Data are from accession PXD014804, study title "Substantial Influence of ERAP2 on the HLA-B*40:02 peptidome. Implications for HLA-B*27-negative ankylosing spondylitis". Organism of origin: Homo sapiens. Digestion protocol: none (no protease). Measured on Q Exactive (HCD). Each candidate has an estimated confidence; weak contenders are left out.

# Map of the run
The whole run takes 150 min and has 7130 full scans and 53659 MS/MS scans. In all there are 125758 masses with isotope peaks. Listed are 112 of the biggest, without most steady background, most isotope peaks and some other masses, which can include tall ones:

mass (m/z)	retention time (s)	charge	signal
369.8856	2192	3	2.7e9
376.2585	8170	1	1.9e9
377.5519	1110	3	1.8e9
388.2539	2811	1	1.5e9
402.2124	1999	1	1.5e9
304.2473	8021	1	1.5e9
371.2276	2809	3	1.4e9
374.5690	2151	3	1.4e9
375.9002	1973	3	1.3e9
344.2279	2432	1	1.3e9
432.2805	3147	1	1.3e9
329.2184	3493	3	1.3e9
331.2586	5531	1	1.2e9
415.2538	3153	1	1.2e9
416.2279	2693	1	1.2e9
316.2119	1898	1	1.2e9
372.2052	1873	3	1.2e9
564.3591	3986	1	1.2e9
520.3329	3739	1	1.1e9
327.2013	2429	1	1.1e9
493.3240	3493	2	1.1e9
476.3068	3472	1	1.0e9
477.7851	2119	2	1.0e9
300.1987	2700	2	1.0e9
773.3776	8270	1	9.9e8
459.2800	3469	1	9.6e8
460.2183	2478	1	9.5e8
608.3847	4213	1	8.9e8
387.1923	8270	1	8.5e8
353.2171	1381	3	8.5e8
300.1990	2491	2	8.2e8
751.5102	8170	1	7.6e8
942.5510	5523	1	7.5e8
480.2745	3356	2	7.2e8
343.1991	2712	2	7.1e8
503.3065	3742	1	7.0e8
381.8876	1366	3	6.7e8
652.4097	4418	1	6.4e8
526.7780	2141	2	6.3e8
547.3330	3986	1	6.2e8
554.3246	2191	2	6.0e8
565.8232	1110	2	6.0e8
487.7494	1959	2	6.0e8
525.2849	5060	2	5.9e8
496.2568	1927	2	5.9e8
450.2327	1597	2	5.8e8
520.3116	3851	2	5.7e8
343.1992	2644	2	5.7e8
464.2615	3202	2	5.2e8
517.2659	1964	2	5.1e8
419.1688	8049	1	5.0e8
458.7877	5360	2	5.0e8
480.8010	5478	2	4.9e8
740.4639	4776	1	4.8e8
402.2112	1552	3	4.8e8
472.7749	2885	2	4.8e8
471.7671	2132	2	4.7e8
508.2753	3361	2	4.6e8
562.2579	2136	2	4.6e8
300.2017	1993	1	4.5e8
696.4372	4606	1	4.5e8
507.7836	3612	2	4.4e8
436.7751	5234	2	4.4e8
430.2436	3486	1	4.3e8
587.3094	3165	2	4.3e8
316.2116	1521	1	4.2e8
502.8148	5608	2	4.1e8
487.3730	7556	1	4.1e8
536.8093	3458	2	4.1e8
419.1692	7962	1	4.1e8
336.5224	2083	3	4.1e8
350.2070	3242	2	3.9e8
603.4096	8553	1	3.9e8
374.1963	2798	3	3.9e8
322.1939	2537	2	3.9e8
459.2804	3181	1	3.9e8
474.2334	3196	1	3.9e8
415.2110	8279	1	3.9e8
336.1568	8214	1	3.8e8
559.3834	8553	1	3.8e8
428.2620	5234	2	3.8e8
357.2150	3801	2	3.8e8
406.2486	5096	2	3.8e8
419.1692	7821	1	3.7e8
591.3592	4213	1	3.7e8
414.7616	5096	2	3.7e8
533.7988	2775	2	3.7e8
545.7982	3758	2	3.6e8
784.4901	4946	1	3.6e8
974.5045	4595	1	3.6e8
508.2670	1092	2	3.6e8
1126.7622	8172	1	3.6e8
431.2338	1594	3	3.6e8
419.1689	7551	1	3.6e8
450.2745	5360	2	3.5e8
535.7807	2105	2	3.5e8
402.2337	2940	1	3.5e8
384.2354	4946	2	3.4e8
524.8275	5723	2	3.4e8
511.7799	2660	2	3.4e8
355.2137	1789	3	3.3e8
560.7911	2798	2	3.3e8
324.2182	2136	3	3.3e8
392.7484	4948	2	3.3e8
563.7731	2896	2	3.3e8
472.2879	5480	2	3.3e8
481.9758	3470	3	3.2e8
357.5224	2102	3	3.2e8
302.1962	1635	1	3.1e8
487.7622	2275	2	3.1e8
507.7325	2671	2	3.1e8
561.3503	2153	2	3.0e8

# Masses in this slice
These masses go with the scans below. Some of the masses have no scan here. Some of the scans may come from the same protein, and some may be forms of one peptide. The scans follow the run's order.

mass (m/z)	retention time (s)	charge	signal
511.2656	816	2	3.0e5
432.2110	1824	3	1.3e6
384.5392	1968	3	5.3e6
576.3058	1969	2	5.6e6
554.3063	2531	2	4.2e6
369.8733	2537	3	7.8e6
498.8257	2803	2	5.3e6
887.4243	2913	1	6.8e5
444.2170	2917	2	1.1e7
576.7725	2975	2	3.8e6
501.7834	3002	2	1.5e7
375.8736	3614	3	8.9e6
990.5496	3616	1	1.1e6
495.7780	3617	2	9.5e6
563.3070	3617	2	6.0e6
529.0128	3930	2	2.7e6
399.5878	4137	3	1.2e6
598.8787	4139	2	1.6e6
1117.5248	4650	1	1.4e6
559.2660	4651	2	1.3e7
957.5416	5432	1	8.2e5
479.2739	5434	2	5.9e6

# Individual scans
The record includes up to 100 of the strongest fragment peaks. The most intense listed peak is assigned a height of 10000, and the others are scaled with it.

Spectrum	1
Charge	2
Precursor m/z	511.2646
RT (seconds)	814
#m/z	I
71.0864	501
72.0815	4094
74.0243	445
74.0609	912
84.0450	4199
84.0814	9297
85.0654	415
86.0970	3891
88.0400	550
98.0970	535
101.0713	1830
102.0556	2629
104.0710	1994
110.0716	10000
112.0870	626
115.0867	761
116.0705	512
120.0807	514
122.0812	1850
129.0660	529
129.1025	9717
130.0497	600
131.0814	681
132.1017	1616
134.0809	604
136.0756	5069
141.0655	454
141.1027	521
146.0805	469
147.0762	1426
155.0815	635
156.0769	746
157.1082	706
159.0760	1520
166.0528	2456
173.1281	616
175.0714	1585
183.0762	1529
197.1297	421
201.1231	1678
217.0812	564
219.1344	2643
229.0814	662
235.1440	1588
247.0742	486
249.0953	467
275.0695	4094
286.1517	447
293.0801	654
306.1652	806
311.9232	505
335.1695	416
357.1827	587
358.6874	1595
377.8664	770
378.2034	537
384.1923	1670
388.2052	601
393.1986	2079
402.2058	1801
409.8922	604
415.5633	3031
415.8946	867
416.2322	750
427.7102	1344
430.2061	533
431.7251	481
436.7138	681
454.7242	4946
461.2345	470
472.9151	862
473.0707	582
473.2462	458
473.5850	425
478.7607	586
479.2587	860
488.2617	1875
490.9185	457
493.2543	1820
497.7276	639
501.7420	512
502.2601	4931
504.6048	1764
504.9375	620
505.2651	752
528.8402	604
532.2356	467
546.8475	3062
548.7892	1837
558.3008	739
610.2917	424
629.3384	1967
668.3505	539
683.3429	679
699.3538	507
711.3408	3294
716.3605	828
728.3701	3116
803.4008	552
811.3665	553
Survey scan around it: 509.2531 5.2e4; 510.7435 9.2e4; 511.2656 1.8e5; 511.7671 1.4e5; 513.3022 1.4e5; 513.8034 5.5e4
Peptide: RESGKASSSL, probability 0.90
Protein: Protein kinase C iota type (PRKCI, P41743)
What each peak is:
y1 132.1017
y2 219.1344
y3 306.1652
y4 393.1986
b2 286.1517
b4 430.2061
b5 558.3008
b6 629.3384
b7^2+ 358.6874
b8 803.4008
b8^2+ 402.2058
y2-H2O 201.1231
b9-H2O^2+ 436.7138
prec-H2O^2+ 502.2601
imm(E-H2O) 84.0450
imm(K-NH3) 84.0814
imm(L/I) 86.0970
imm(E) 102.0556
imm(R-NH3) 112.0870

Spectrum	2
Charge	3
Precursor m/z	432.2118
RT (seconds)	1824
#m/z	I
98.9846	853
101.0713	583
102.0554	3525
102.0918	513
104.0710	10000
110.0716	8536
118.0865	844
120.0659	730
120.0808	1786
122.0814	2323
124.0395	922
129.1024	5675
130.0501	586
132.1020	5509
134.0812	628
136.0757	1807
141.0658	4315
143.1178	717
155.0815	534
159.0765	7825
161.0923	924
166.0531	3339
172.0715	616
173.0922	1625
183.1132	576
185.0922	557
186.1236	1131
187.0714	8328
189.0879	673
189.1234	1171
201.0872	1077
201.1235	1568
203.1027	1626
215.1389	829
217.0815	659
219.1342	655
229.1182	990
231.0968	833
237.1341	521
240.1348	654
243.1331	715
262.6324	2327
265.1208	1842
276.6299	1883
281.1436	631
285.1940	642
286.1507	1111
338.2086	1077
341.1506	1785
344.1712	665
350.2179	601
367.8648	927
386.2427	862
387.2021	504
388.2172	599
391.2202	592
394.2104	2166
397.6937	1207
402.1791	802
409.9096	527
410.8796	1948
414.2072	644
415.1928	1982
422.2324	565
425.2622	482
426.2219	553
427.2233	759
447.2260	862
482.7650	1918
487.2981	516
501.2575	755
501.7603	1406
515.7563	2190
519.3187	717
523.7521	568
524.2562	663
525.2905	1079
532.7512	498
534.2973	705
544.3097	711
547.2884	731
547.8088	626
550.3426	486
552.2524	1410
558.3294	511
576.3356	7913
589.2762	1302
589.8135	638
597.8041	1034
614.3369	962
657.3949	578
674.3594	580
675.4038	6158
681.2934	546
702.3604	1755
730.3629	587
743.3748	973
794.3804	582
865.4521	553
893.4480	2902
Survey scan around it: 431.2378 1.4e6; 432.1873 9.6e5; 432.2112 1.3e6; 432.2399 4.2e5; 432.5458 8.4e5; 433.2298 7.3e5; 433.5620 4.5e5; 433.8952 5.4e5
Peptide: REEHELVHVM(+15.99), probability 0.99
Protein: Fibrinogen silencer-binding protein (FSBP, O95073)
What each peak is:
y1 166.0531
y2 265.1208
y3 402.1791
y5 614.3369
y6 743.3748
b2 286.1507
b3 415.1928
b4 552.2524
b4^2+ 276.6299
b5 681.2934
b5^2+ 341.1506
b6 794.3804
b6^2+ 397.6937
b7 893.4480
b7^2+ 447.2260
b8^2+ 515.7563
y2-CH4SO 201.1235
a3 387.2021
a4 524.2562
a7 865.4521
prec-CH4SO^3+ 410.8796
internal-LVH 350.2179
imm(E) 102.0554
imm(H) 110.0716

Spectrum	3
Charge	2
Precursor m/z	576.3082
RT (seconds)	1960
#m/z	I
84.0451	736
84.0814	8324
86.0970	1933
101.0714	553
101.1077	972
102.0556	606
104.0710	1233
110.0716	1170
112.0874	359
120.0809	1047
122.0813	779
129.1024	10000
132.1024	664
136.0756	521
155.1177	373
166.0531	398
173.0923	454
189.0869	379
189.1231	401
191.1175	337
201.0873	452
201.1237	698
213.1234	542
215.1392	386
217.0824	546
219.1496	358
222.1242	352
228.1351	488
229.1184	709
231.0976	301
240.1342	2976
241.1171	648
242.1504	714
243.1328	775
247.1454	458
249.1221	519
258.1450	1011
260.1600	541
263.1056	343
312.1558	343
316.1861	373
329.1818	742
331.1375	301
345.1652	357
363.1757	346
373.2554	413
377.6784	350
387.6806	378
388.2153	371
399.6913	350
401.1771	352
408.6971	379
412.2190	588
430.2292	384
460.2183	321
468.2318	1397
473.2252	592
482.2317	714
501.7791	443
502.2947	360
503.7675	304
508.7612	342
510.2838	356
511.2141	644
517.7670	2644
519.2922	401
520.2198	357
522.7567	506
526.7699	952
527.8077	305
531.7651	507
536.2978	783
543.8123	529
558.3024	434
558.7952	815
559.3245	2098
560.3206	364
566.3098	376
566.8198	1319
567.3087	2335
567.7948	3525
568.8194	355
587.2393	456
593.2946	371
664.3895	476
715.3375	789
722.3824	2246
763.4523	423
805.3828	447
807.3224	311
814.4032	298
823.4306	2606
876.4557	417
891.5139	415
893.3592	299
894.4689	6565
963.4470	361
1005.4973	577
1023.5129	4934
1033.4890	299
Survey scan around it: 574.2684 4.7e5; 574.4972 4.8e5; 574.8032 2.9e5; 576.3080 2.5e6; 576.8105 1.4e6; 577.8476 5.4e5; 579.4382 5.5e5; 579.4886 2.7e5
Peptide: KEATYGERVV, probability 0.99
Protein: Ribonucleoside-diphosphate reductase subunit M2 (RRM2, P31350)
What each peak is:
y3 373.2554
y4 502.2947
y5 559.3245
y6 722.3824
y7 823.4306
y7^2+ 412.2190
y8 894.4689
y9 1023.5129
b2 258.1450
b3 329.1818
b4 430.2292
b5 593.2946
b8^2+ 468.2318
b9^2+ 517.7670
y8-H2O 876.4557
y9-H2O 1005.4973
b2-H2O 240.1342
b2-NH3 241.1171
b3-NH3 312.1558
b9-H2O^2+ 508.7612
a1 101.1077
prec-NH3^2+ 567.7948
internal-AT 173.0923
internal-EA 201.0873
imm(E-H2O) 84.0451
imm(K-NH3) 84.0814
imm(E) 102.0556
imm(R-NH3) 112.0874
imm(Y) 136.0756
Likely interfering peptide: REHIKVQQL/2 at m/z 575.84, with y1 132.1024, y2 260.1600, b4 536.2978, b5 664.3895, b6 763.4523, b7 891.5139

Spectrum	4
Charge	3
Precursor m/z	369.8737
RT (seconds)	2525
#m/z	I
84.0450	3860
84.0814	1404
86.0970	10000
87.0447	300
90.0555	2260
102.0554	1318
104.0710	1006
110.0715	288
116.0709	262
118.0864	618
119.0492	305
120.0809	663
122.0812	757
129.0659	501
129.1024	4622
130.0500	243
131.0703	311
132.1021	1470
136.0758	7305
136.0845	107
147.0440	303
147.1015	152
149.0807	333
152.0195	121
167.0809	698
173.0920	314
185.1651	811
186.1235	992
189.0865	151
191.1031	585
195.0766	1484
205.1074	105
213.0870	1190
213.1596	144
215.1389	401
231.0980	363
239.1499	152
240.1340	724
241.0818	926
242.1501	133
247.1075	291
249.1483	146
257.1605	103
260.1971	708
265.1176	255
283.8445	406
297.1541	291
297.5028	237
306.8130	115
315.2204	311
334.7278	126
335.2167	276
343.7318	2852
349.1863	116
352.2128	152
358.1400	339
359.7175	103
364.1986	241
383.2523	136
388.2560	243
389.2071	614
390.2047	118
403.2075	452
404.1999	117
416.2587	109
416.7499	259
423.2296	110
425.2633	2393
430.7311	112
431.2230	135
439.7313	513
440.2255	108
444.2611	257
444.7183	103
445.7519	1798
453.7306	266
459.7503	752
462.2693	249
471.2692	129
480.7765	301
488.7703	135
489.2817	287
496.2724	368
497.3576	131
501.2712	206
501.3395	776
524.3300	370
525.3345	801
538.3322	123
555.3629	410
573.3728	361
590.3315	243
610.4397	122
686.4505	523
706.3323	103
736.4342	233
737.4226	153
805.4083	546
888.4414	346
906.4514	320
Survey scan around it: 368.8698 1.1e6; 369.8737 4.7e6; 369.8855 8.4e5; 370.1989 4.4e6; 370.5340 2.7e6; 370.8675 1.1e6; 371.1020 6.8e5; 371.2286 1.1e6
Peptide: EEYGKLQKI, probability 0.99
Protein: COP9 signalosome complex subunit 2 (COPS2, P61201)
What each peak is:
y1 132.1021
y2 260.1971
y3 388.2560
y4 501.3395
y5^2+ 315.2204
y6 686.4505
y6^2+ 343.7318
y7^2+ 425.2633
y7^3+ 283.8445
y6-NH3^2+ 335.2167
y7-NH3^2+ 416.7499
y8-H2O^2+ 480.7765
b2-H2O 241.0818
a1 102.0554
a2 231.0980
prec-NH3^3+ 364.1986
internal-GK 186.1235
internal-LQ 242.1501
internal-QK 257.1605
internal-YGK 349.1863
internal-YGKL 462.2693
imm(E-H2O) 84.0450
imm(K-NH3) 84.0814
imm(L/I) 86.0970
imm(Y) 136.0758

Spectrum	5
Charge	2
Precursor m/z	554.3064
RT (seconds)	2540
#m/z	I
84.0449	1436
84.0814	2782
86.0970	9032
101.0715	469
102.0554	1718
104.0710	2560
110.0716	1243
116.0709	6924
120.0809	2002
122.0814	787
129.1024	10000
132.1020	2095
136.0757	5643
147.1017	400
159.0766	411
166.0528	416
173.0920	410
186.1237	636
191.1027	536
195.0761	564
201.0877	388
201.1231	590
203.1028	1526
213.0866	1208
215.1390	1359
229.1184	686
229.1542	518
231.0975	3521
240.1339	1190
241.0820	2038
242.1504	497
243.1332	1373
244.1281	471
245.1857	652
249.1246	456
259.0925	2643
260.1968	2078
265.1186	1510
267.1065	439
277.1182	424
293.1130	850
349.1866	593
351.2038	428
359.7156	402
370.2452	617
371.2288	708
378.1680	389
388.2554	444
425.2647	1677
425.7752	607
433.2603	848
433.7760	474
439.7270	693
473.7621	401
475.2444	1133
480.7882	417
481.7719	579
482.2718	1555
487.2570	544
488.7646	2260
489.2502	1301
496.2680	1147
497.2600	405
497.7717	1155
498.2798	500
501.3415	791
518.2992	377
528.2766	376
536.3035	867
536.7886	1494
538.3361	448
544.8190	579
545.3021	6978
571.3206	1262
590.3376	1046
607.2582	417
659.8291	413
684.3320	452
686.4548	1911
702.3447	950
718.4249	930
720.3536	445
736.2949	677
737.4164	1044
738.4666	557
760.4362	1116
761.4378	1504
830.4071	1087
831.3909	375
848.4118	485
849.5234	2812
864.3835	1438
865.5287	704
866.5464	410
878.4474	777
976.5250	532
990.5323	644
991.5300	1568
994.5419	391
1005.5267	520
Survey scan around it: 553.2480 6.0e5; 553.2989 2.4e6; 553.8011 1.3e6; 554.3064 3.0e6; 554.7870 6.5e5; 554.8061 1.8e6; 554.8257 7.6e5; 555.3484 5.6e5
The same neutral mass as scan 4, in a different charge state and at about the same time. The peaks in common include scan 4's y1, y2, y3, y4, y6 and y7^2+.
Peptide: EEYGKLQKI, probability 0.99
Protein: COP9 signalosome complex subunit 2 (COPS2, P61201)
What each peak is:
y1 132.1020
y2 260.1968
y3 388.2554
y4 501.3415
y6 686.4548
y7 849.5234
y7^2+ 425.2647
b2 259.0925
b6 720.3536
b7 848.4118
b8 976.5250
b8^2+ 488.7646
y3-H2O 370.2452
y3-NH3 371.2288
y8-H2O^2+ 480.7882
b2-H2O 241.0820
b6-H2O 702.3447
b7-H2O 830.4071
b7-NH3 831.3909
a1 102.0554
a2 231.0975
prec-H2O^2+ 545.3021
internal-YGK 349.1866
imm(E-H2O) 84.0449
imm(K-NH3) 84.0814
imm(L/I) 86.0970
imm(Q) 101.0715
imm(Y) 136.0757

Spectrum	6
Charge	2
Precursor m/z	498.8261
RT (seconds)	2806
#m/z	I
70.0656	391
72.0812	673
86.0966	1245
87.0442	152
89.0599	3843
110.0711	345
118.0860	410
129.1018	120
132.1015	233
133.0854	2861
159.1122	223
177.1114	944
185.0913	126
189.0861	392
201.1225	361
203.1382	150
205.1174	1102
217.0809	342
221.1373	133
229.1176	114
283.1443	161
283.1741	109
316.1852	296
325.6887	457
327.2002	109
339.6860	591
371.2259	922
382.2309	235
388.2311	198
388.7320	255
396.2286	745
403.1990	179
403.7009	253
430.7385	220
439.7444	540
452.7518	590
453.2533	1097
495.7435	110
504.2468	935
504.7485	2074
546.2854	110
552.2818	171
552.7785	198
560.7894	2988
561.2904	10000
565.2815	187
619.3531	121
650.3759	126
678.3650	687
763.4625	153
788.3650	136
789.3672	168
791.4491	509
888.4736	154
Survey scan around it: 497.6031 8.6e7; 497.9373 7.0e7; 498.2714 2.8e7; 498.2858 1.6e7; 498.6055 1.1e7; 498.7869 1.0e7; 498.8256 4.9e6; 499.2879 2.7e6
Peptide: VEKKPLVAL, probability 0.80; else something unlisted, probability 0.20
Protein: Tudor domain-containing protein 7 (TDRD7, Q8NHU6), if the peptide is right
What each peak is:
y1 132.1015
y2 203.1382
b2 229.1176
b5-NH3^2+ 283.1741
a2 201.1225
imm(P) 70.0656
imm(V) 72.0812
imm(L/I) 86.0966

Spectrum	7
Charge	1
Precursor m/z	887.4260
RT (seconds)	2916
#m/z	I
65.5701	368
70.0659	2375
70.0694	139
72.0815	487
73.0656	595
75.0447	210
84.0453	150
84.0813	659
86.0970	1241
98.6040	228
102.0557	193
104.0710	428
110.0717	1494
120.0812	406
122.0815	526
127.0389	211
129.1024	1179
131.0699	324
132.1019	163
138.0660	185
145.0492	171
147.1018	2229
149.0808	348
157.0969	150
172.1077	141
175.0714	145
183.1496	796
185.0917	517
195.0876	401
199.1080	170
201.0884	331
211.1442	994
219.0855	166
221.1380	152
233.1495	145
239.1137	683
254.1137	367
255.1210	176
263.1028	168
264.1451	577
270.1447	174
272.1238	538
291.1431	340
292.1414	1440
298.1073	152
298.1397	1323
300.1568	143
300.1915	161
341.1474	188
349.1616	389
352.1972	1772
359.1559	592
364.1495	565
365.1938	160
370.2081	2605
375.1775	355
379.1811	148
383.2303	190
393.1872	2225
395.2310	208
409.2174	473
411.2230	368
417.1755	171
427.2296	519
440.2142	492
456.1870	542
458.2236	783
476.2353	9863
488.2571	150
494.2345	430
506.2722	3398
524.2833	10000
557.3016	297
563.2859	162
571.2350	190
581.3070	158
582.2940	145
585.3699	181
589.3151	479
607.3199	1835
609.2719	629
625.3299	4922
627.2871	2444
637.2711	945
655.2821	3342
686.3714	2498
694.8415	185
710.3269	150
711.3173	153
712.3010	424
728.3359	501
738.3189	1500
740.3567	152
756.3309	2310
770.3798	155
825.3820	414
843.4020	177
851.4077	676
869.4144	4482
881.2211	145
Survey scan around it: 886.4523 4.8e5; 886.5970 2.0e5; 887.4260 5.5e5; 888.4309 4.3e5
Peptide: FDTPGHTL, probability 0.99
Protein: Beta-hexosaminidase subunit alpha (HEXA, P06865) (or a close relative)
What each peak is:
y1 132.1019
y2 233.1495
y3 370.2081
y4 427.2296
y5 524.2833
y6 625.3299
y7 740.3567
b2 263.1028
b3 364.1495
b6 655.2821
b7 756.3309
y3-H2O 352.1972
y4-H2O 409.2174
y5-H2O 506.2722
y6-H2O 607.3199
b6-H2O 637.2711
b7-H2O 738.3189
a6 627.2871
a7 728.3359
prec-H2O 869.4144
internal-GH 195.0876
internal-TP 199.1080
internal-HT 239.1137
internal-PGH 292.1414
internal-TPGH 393.1872
imm(P) 70.0659
imm(L/I) 86.0970
imm(H) 110.0717
imm(F) 120.0812

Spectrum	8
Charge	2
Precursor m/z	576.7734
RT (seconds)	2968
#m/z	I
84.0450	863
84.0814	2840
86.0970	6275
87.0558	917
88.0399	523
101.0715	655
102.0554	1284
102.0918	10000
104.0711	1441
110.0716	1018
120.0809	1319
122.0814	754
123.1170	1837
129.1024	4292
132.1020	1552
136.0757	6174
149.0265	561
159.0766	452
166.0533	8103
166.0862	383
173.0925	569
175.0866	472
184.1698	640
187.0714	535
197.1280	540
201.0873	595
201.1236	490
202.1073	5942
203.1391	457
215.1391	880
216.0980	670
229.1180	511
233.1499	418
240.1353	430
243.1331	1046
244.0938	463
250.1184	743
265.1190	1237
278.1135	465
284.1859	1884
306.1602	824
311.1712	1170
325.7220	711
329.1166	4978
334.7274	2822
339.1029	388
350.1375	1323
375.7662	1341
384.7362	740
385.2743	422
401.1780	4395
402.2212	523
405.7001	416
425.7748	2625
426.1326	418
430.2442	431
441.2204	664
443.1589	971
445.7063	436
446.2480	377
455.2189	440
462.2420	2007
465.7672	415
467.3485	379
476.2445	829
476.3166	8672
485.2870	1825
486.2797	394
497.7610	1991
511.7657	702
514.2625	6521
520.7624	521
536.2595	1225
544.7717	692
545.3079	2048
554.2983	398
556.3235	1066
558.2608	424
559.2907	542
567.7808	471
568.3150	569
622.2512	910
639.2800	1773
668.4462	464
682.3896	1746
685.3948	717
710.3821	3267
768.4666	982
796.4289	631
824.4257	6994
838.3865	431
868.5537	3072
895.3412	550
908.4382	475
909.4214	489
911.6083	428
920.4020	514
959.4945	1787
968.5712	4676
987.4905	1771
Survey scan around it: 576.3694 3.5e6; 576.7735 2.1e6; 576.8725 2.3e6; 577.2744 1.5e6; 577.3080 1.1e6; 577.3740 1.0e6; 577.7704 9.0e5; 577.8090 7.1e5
Peptide: REDIPVNYM(+15.99), probability 0.99
Protein: Beta-hexosaminidase subunit alpha (HEXA, P06865)
What each peak is:
y1 166.0533
y2 329.1166
y3 443.1589
y5 639.2800
b3 401.1780
b4 514.2625
b5^2+ 306.1602
b6 710.3821
b7 824.4257
b8 987.4905
y2-CH4SO 265.1190
y3-NH3 426.1326
y5-NH3 622.2512
a6 682.3896
a7 796.4289
a8 959.4945
prec-CH4SO^2+ 544.7717
internal-PVN 311.1712
imm(E-H2O) 84.0450
imm(L/I) 86.0970
imm(N) 87.0558
imm(D) 88.0399
imm(E) 102.0554
imm(Y) 136.0757

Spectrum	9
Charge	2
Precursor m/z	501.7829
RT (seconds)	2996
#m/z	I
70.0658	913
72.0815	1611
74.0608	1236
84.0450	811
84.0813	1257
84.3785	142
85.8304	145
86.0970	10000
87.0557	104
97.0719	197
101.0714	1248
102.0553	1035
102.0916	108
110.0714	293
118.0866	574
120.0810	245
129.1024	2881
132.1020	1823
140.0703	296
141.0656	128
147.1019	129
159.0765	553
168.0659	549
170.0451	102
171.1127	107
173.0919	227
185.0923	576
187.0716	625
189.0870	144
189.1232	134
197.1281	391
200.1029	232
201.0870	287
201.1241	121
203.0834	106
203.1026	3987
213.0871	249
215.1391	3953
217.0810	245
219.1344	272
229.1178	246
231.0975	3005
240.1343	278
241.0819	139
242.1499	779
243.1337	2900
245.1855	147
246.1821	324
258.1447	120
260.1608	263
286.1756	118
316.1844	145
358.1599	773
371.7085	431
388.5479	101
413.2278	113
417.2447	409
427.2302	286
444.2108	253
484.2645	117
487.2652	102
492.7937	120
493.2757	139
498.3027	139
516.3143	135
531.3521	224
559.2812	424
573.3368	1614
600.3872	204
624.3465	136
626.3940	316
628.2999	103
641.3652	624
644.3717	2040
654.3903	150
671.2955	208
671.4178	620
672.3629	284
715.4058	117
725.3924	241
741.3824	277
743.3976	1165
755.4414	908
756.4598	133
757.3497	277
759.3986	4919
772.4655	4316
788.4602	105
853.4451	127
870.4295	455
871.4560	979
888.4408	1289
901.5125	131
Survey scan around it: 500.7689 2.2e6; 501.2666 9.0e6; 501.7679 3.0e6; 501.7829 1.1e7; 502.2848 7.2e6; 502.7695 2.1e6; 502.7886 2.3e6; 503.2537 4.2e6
Peptide: TETARIAQL, probability 0.99
Protein: Tudor domain-containing protein 7 (TDRD7, Q8NHU6)
What each peak is:
y1 132.1020
y2 260.1608
y5 600.3872
y6 671.4178
y7 772.4655
y8 901.5125
b2 231.0975
b5 559.2812
b6 672.3629
b7 743.3976
b8 871.4560
y2-H2O 242.1499
y2-NH3 243.1337
y6-NH3 654.3903
y7-NH3 755.4414
b2-H2O 213.0871
b7-H2O 725.3924
b8-H2O 853.4451
b8-H2O^2+ 427.2302
a1 74.0608
a2 203.1026
a7 715.4058
prec-NH3^2+ 493.2757
internal-TA 173.0919
internal-AQ 200.1029
imm(E-H2O) 84.0450
imm(L/I) 86.0970
imm(Q) 101.0714
imm(E) 102.0553
Likely interfering peptide: LEDAGVREL/2 at m/z 501.27, with b3 358.1599, y3 417.2447, y4 516.3143, y5 573.3368, y6 644.3717, b7 741.3824, y7 759.3986, b8 870.4295, y8 888.4408

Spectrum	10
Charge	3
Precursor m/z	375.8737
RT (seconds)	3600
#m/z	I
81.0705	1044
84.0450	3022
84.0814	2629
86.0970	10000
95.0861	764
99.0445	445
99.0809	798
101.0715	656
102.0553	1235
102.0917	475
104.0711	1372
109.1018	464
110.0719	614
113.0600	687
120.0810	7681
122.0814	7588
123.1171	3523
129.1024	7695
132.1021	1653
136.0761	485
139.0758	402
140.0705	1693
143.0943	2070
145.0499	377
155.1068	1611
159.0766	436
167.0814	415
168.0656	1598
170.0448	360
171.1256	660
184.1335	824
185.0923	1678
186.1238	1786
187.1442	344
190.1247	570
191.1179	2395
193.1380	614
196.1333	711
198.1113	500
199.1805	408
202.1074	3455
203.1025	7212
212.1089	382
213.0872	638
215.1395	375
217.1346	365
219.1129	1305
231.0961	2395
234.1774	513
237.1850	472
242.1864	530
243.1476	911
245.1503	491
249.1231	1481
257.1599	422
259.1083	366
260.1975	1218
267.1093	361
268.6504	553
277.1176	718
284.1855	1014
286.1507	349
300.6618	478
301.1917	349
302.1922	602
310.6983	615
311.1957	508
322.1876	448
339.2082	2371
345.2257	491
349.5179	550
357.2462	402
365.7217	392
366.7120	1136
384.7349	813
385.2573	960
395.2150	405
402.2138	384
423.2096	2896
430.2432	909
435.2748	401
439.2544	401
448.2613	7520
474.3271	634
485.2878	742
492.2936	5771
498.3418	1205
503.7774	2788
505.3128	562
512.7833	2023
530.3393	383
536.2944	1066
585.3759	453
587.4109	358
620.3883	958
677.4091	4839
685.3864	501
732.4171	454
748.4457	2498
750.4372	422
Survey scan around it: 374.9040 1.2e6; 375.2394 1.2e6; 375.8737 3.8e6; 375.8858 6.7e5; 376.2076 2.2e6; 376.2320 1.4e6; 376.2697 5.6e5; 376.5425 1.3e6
Peptide: TEFAGKGLRF, probability 0.99
Protein: Phosphomannomutase 1 (PMM1, Q92871)
What each peak is:
y2 322.1876
y3 435.2748
y4 492.2936
y5 620.3883
y5^2+ 310.6983
y6 677.4091
y6^2+ 339.2082
y7 748.4457
y8^2+ 448.2613
y9^2+ 512.7833
b2 231.0961
y9-H2O^2+ 503.7774
b2-H2O 213.0872
a2 203.1025
internal-GKG 243.1476
internal-AGK 257.1599
imm(E-H2O) 84.0450
imm(K-NH3) 84.0814
imm(L/I) 86.0970
imm(E) 102.0553
imm(F) 120.0810

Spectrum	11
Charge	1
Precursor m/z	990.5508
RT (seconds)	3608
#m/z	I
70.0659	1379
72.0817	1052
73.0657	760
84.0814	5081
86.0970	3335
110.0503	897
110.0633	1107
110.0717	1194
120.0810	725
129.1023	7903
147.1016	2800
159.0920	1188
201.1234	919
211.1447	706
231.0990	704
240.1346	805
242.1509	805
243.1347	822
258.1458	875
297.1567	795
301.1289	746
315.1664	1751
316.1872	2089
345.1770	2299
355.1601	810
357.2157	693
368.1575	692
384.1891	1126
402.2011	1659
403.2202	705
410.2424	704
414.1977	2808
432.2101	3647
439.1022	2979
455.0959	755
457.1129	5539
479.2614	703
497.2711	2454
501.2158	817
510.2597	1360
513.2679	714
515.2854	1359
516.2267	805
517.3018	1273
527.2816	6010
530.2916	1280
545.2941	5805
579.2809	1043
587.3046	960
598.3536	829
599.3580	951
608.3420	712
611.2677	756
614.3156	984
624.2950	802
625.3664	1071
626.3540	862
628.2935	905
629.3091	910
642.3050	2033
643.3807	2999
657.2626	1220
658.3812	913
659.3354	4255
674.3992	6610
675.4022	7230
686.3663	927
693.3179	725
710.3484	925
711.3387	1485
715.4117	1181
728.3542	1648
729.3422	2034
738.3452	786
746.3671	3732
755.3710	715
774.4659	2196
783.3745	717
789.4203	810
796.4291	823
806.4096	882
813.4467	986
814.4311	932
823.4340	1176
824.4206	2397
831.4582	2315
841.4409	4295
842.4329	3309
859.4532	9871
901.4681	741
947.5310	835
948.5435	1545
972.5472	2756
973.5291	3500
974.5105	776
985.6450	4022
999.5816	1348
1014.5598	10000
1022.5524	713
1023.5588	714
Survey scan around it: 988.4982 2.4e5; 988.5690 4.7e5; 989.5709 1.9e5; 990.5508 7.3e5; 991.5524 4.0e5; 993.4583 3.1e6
Peptide: SEKSINSIL, probability 0.99
Protein: COP9 signalosome complex subunit 2 (COPS2, P61201)
What each peak is:
y7 774.4659
b3 345.1770
b4 432.2101
b5 545.2941
b6 659.3354
b7 746.3671
b8 859.4532
b4-H2O 414.1977
b5-H2O 527.2816
b6-NH3 642.3050
b7-H2O 728.3542
b7-NH3 729.3422
b8-H2O 841.4409
b8-NH3 842.4329
a5 517.3018
a8 831.4582
prec-NH3 973.5291
internal-SIN-H2O 297.1567
internal-SIN 315.1664
internal-SINS 402.2011
imm(K-NH3) 84.0814
imm(L/I) 86.0970

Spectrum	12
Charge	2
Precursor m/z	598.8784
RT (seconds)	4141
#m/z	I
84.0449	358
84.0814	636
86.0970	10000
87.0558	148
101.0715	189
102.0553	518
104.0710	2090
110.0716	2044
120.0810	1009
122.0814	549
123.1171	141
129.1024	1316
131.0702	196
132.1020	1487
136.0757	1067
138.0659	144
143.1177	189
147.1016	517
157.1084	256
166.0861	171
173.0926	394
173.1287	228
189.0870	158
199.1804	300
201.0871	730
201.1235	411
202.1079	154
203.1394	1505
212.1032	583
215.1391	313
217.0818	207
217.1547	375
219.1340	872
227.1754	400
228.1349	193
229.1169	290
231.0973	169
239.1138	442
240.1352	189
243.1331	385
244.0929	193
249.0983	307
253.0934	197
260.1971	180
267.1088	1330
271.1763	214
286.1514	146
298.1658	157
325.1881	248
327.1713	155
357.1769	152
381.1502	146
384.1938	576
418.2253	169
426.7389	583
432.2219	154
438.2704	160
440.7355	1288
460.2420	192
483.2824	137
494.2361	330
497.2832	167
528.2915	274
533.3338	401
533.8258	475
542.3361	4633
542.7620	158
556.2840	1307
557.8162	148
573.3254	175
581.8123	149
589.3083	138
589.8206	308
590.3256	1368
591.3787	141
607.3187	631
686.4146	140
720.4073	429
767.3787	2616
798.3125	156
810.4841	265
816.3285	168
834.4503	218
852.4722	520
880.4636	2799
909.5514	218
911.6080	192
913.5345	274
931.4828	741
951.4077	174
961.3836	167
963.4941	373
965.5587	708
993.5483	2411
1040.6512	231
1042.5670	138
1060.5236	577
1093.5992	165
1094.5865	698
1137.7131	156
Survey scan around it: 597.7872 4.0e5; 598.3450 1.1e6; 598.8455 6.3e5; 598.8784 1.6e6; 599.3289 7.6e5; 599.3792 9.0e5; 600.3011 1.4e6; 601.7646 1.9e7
Peptide: REIIINAVRI, probability 0.95
Protein: Ribonucleoside-diphosphate reductase subunit M2 (RRM2, P31350)
What each peak is:
y1 132.1020
y8 911.6080
y9 1040.6512
b2 286.1514
b7 810.4841
b8 909.5514
b9^2+ 533.3338
y2-NH3 271.1763
imm(E-H2O) 84.0449
imm(L/I) 86.0970
imm(N) 87.0558
imm(E) 102.0553

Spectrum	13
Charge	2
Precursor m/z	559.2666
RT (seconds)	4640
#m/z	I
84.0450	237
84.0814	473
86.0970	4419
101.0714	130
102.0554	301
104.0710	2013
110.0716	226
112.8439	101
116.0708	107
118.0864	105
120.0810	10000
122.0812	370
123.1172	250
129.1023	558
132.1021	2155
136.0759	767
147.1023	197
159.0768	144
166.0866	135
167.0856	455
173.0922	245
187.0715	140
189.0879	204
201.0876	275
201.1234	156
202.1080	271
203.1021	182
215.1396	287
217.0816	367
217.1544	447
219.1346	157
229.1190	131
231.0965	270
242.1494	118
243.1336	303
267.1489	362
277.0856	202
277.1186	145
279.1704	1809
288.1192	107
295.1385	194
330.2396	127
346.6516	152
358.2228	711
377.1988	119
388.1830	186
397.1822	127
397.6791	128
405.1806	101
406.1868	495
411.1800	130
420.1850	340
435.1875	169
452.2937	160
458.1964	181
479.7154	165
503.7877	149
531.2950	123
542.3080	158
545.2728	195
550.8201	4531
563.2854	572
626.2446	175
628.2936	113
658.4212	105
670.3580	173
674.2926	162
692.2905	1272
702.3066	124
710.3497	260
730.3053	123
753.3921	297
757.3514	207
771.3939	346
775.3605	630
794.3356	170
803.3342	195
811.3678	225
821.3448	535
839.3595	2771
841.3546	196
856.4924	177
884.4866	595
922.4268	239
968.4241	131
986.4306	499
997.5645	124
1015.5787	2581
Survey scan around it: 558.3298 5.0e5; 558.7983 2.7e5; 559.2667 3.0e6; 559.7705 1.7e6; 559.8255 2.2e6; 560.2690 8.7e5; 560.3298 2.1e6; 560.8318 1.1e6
Peptide: M(+15.99)EKGTEFFL, probability 0.98
Protein: Nucleus accumbens-associated protein 1 (NACC1, Q96RE7)
What each peak is:
y1 132.1021
y2 279.1704
b2 277.0856
b3 405.1806
b6 692.2905
b6^2+ 346.6516
b7 839.3595
b7^2+ 420.1850
b8 986.4306
b6-CH4SO 628.2936
b7-CH4SO 775.3605
b7-H2O 821.3448
b7-H2O^2+ 411.1800
b8-CH4SO 922.4268
b8-H2O 968.4241
a7 811.3678
internal-GT 159.0768
internal-TE-CO 203.1021
internal-TE 231.0965
internal-EF 277.1186
internal-GTE 288.1192
internal-GTEF 435.1875
imm(E-H2O) 84.0450
imm(K-NH3) 84.0814
imm(L/I) 86.0970
imm(E) 102.0554
imm(F) 120.0810

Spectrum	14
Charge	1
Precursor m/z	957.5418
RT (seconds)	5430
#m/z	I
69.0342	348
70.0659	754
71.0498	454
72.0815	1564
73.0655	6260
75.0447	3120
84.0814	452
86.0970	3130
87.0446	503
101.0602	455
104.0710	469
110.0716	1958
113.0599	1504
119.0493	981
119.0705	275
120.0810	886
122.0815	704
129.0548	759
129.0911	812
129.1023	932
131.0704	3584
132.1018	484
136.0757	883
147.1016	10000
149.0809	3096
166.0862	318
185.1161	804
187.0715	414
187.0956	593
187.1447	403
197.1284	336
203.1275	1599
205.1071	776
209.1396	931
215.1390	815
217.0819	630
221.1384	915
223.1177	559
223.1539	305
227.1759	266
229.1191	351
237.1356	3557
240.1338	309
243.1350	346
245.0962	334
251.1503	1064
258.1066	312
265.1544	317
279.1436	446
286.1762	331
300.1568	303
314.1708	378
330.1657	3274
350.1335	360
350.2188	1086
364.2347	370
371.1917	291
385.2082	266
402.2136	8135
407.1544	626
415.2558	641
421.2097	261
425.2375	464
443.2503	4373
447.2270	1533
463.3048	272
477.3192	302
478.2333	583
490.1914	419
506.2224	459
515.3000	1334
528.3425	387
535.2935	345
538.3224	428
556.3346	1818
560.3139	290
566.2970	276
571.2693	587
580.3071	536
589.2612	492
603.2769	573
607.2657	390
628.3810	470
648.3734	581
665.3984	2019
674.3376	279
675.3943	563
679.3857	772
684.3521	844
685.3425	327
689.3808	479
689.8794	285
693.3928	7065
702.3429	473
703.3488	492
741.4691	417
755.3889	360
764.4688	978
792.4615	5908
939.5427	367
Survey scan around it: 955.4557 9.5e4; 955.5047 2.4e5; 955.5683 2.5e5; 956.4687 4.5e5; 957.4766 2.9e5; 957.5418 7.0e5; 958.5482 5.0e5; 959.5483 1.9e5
Peptide: SELLIHVF, probability 0.99
Protein: Protein kinase C iota type (PRKCI, P41743)
What each peak is:
y1 166.0862
y2 265.1544
y3 402.2136
y4 515.3000
y5 628.3810
y6 741.4691
b2 217.0819
b3 330.1657
b4 443.2503
b5 556.3346
b6 693.3928
b7 792.4615
b4-H2O 425.2375
b5-H2O 538.3224
a4 415.2558
a5 528.3425
a6 665.3984
a7 764.4688
internal-IHV 350.2188
internal-LIH 364.2347
internal-LIHV 463.3048
internal-LLIH 477.3192
imm(V) 72.0815
imm(L/I) 86.0970
imm(H) 110.0716
imm(F) 120.0810

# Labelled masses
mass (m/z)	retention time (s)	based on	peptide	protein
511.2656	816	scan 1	RESGKASSSL	PRKCI
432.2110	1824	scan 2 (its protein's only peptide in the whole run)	REEHELVHVM(+15.99)	FSBP (rests on one peptide)
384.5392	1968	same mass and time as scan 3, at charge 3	KEATYGERVV	RRM2
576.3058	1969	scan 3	KEATYGERVV	RRM2
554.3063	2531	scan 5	EEYGKLQKI	COPS2
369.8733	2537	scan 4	EEYGKLQKI	COPS2
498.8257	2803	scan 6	VEKKPLVAL (uncertain)	TDRD7, if the peptide is right
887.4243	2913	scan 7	FDTPGHTL	HEXA (or a close relative)
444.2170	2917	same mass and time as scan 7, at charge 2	FDTPGHTL	HEXA (or a close relative)
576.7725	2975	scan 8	REDIPVNYM(+15.99)	HEXA
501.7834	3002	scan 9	TETARIAQL	TDRD7
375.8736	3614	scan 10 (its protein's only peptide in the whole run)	TEFAGKGLRF	PMM1 (rests on one peptide)
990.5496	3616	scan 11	SEKSINSIL	COPS2
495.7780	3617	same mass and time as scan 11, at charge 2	SEKSINSIL	COPS2
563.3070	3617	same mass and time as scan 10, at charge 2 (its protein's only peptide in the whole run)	TEFAGKGLRF	PMM1 (rests on one peptide)
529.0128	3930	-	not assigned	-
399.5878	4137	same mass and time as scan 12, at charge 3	REIIINAVRI	RRM2
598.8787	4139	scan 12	REIIINAVRI	RRM2
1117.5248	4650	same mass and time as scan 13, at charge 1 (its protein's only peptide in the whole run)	M(+15.99)EKGTEFFL	NACC1 (rests on one peptide)
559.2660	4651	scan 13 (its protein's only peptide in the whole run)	M(+15.99)EKGTEFFL	NACC1 (rests on one peptide)
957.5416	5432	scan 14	SELLIHVF	PRKCI
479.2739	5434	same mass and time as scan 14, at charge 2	SELLIHVF	PRKCI

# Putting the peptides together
- Scans 1 and 14: 2 peptides of Protein kinase C iota type (PRKCI, P41743). These scans cover residues 99-106 and 240-249 of its 596 residues.
- Scans 3 and 12: 2 peptides of Ribonucleoside-diphosphate reductase subunit M2 (RRM2, P31350). These scans cover residues 217-226 and 290-299 of its 389 residues.
- Scans 4, 5 and 11: 2 peptides of COP9 signalosome complex subunit 2 (COPS2, P61201). These scans cover residues 108-116 and 163-171 of its 443 residues.
- Scans 7 and 8: 2 peptides of Beta-hexosaminidase subunit alpha (HEXA, P06865). These scans cover residues 257-264 and 393-401 of its 529 residues. 1 of the peptides could also come from a close relative.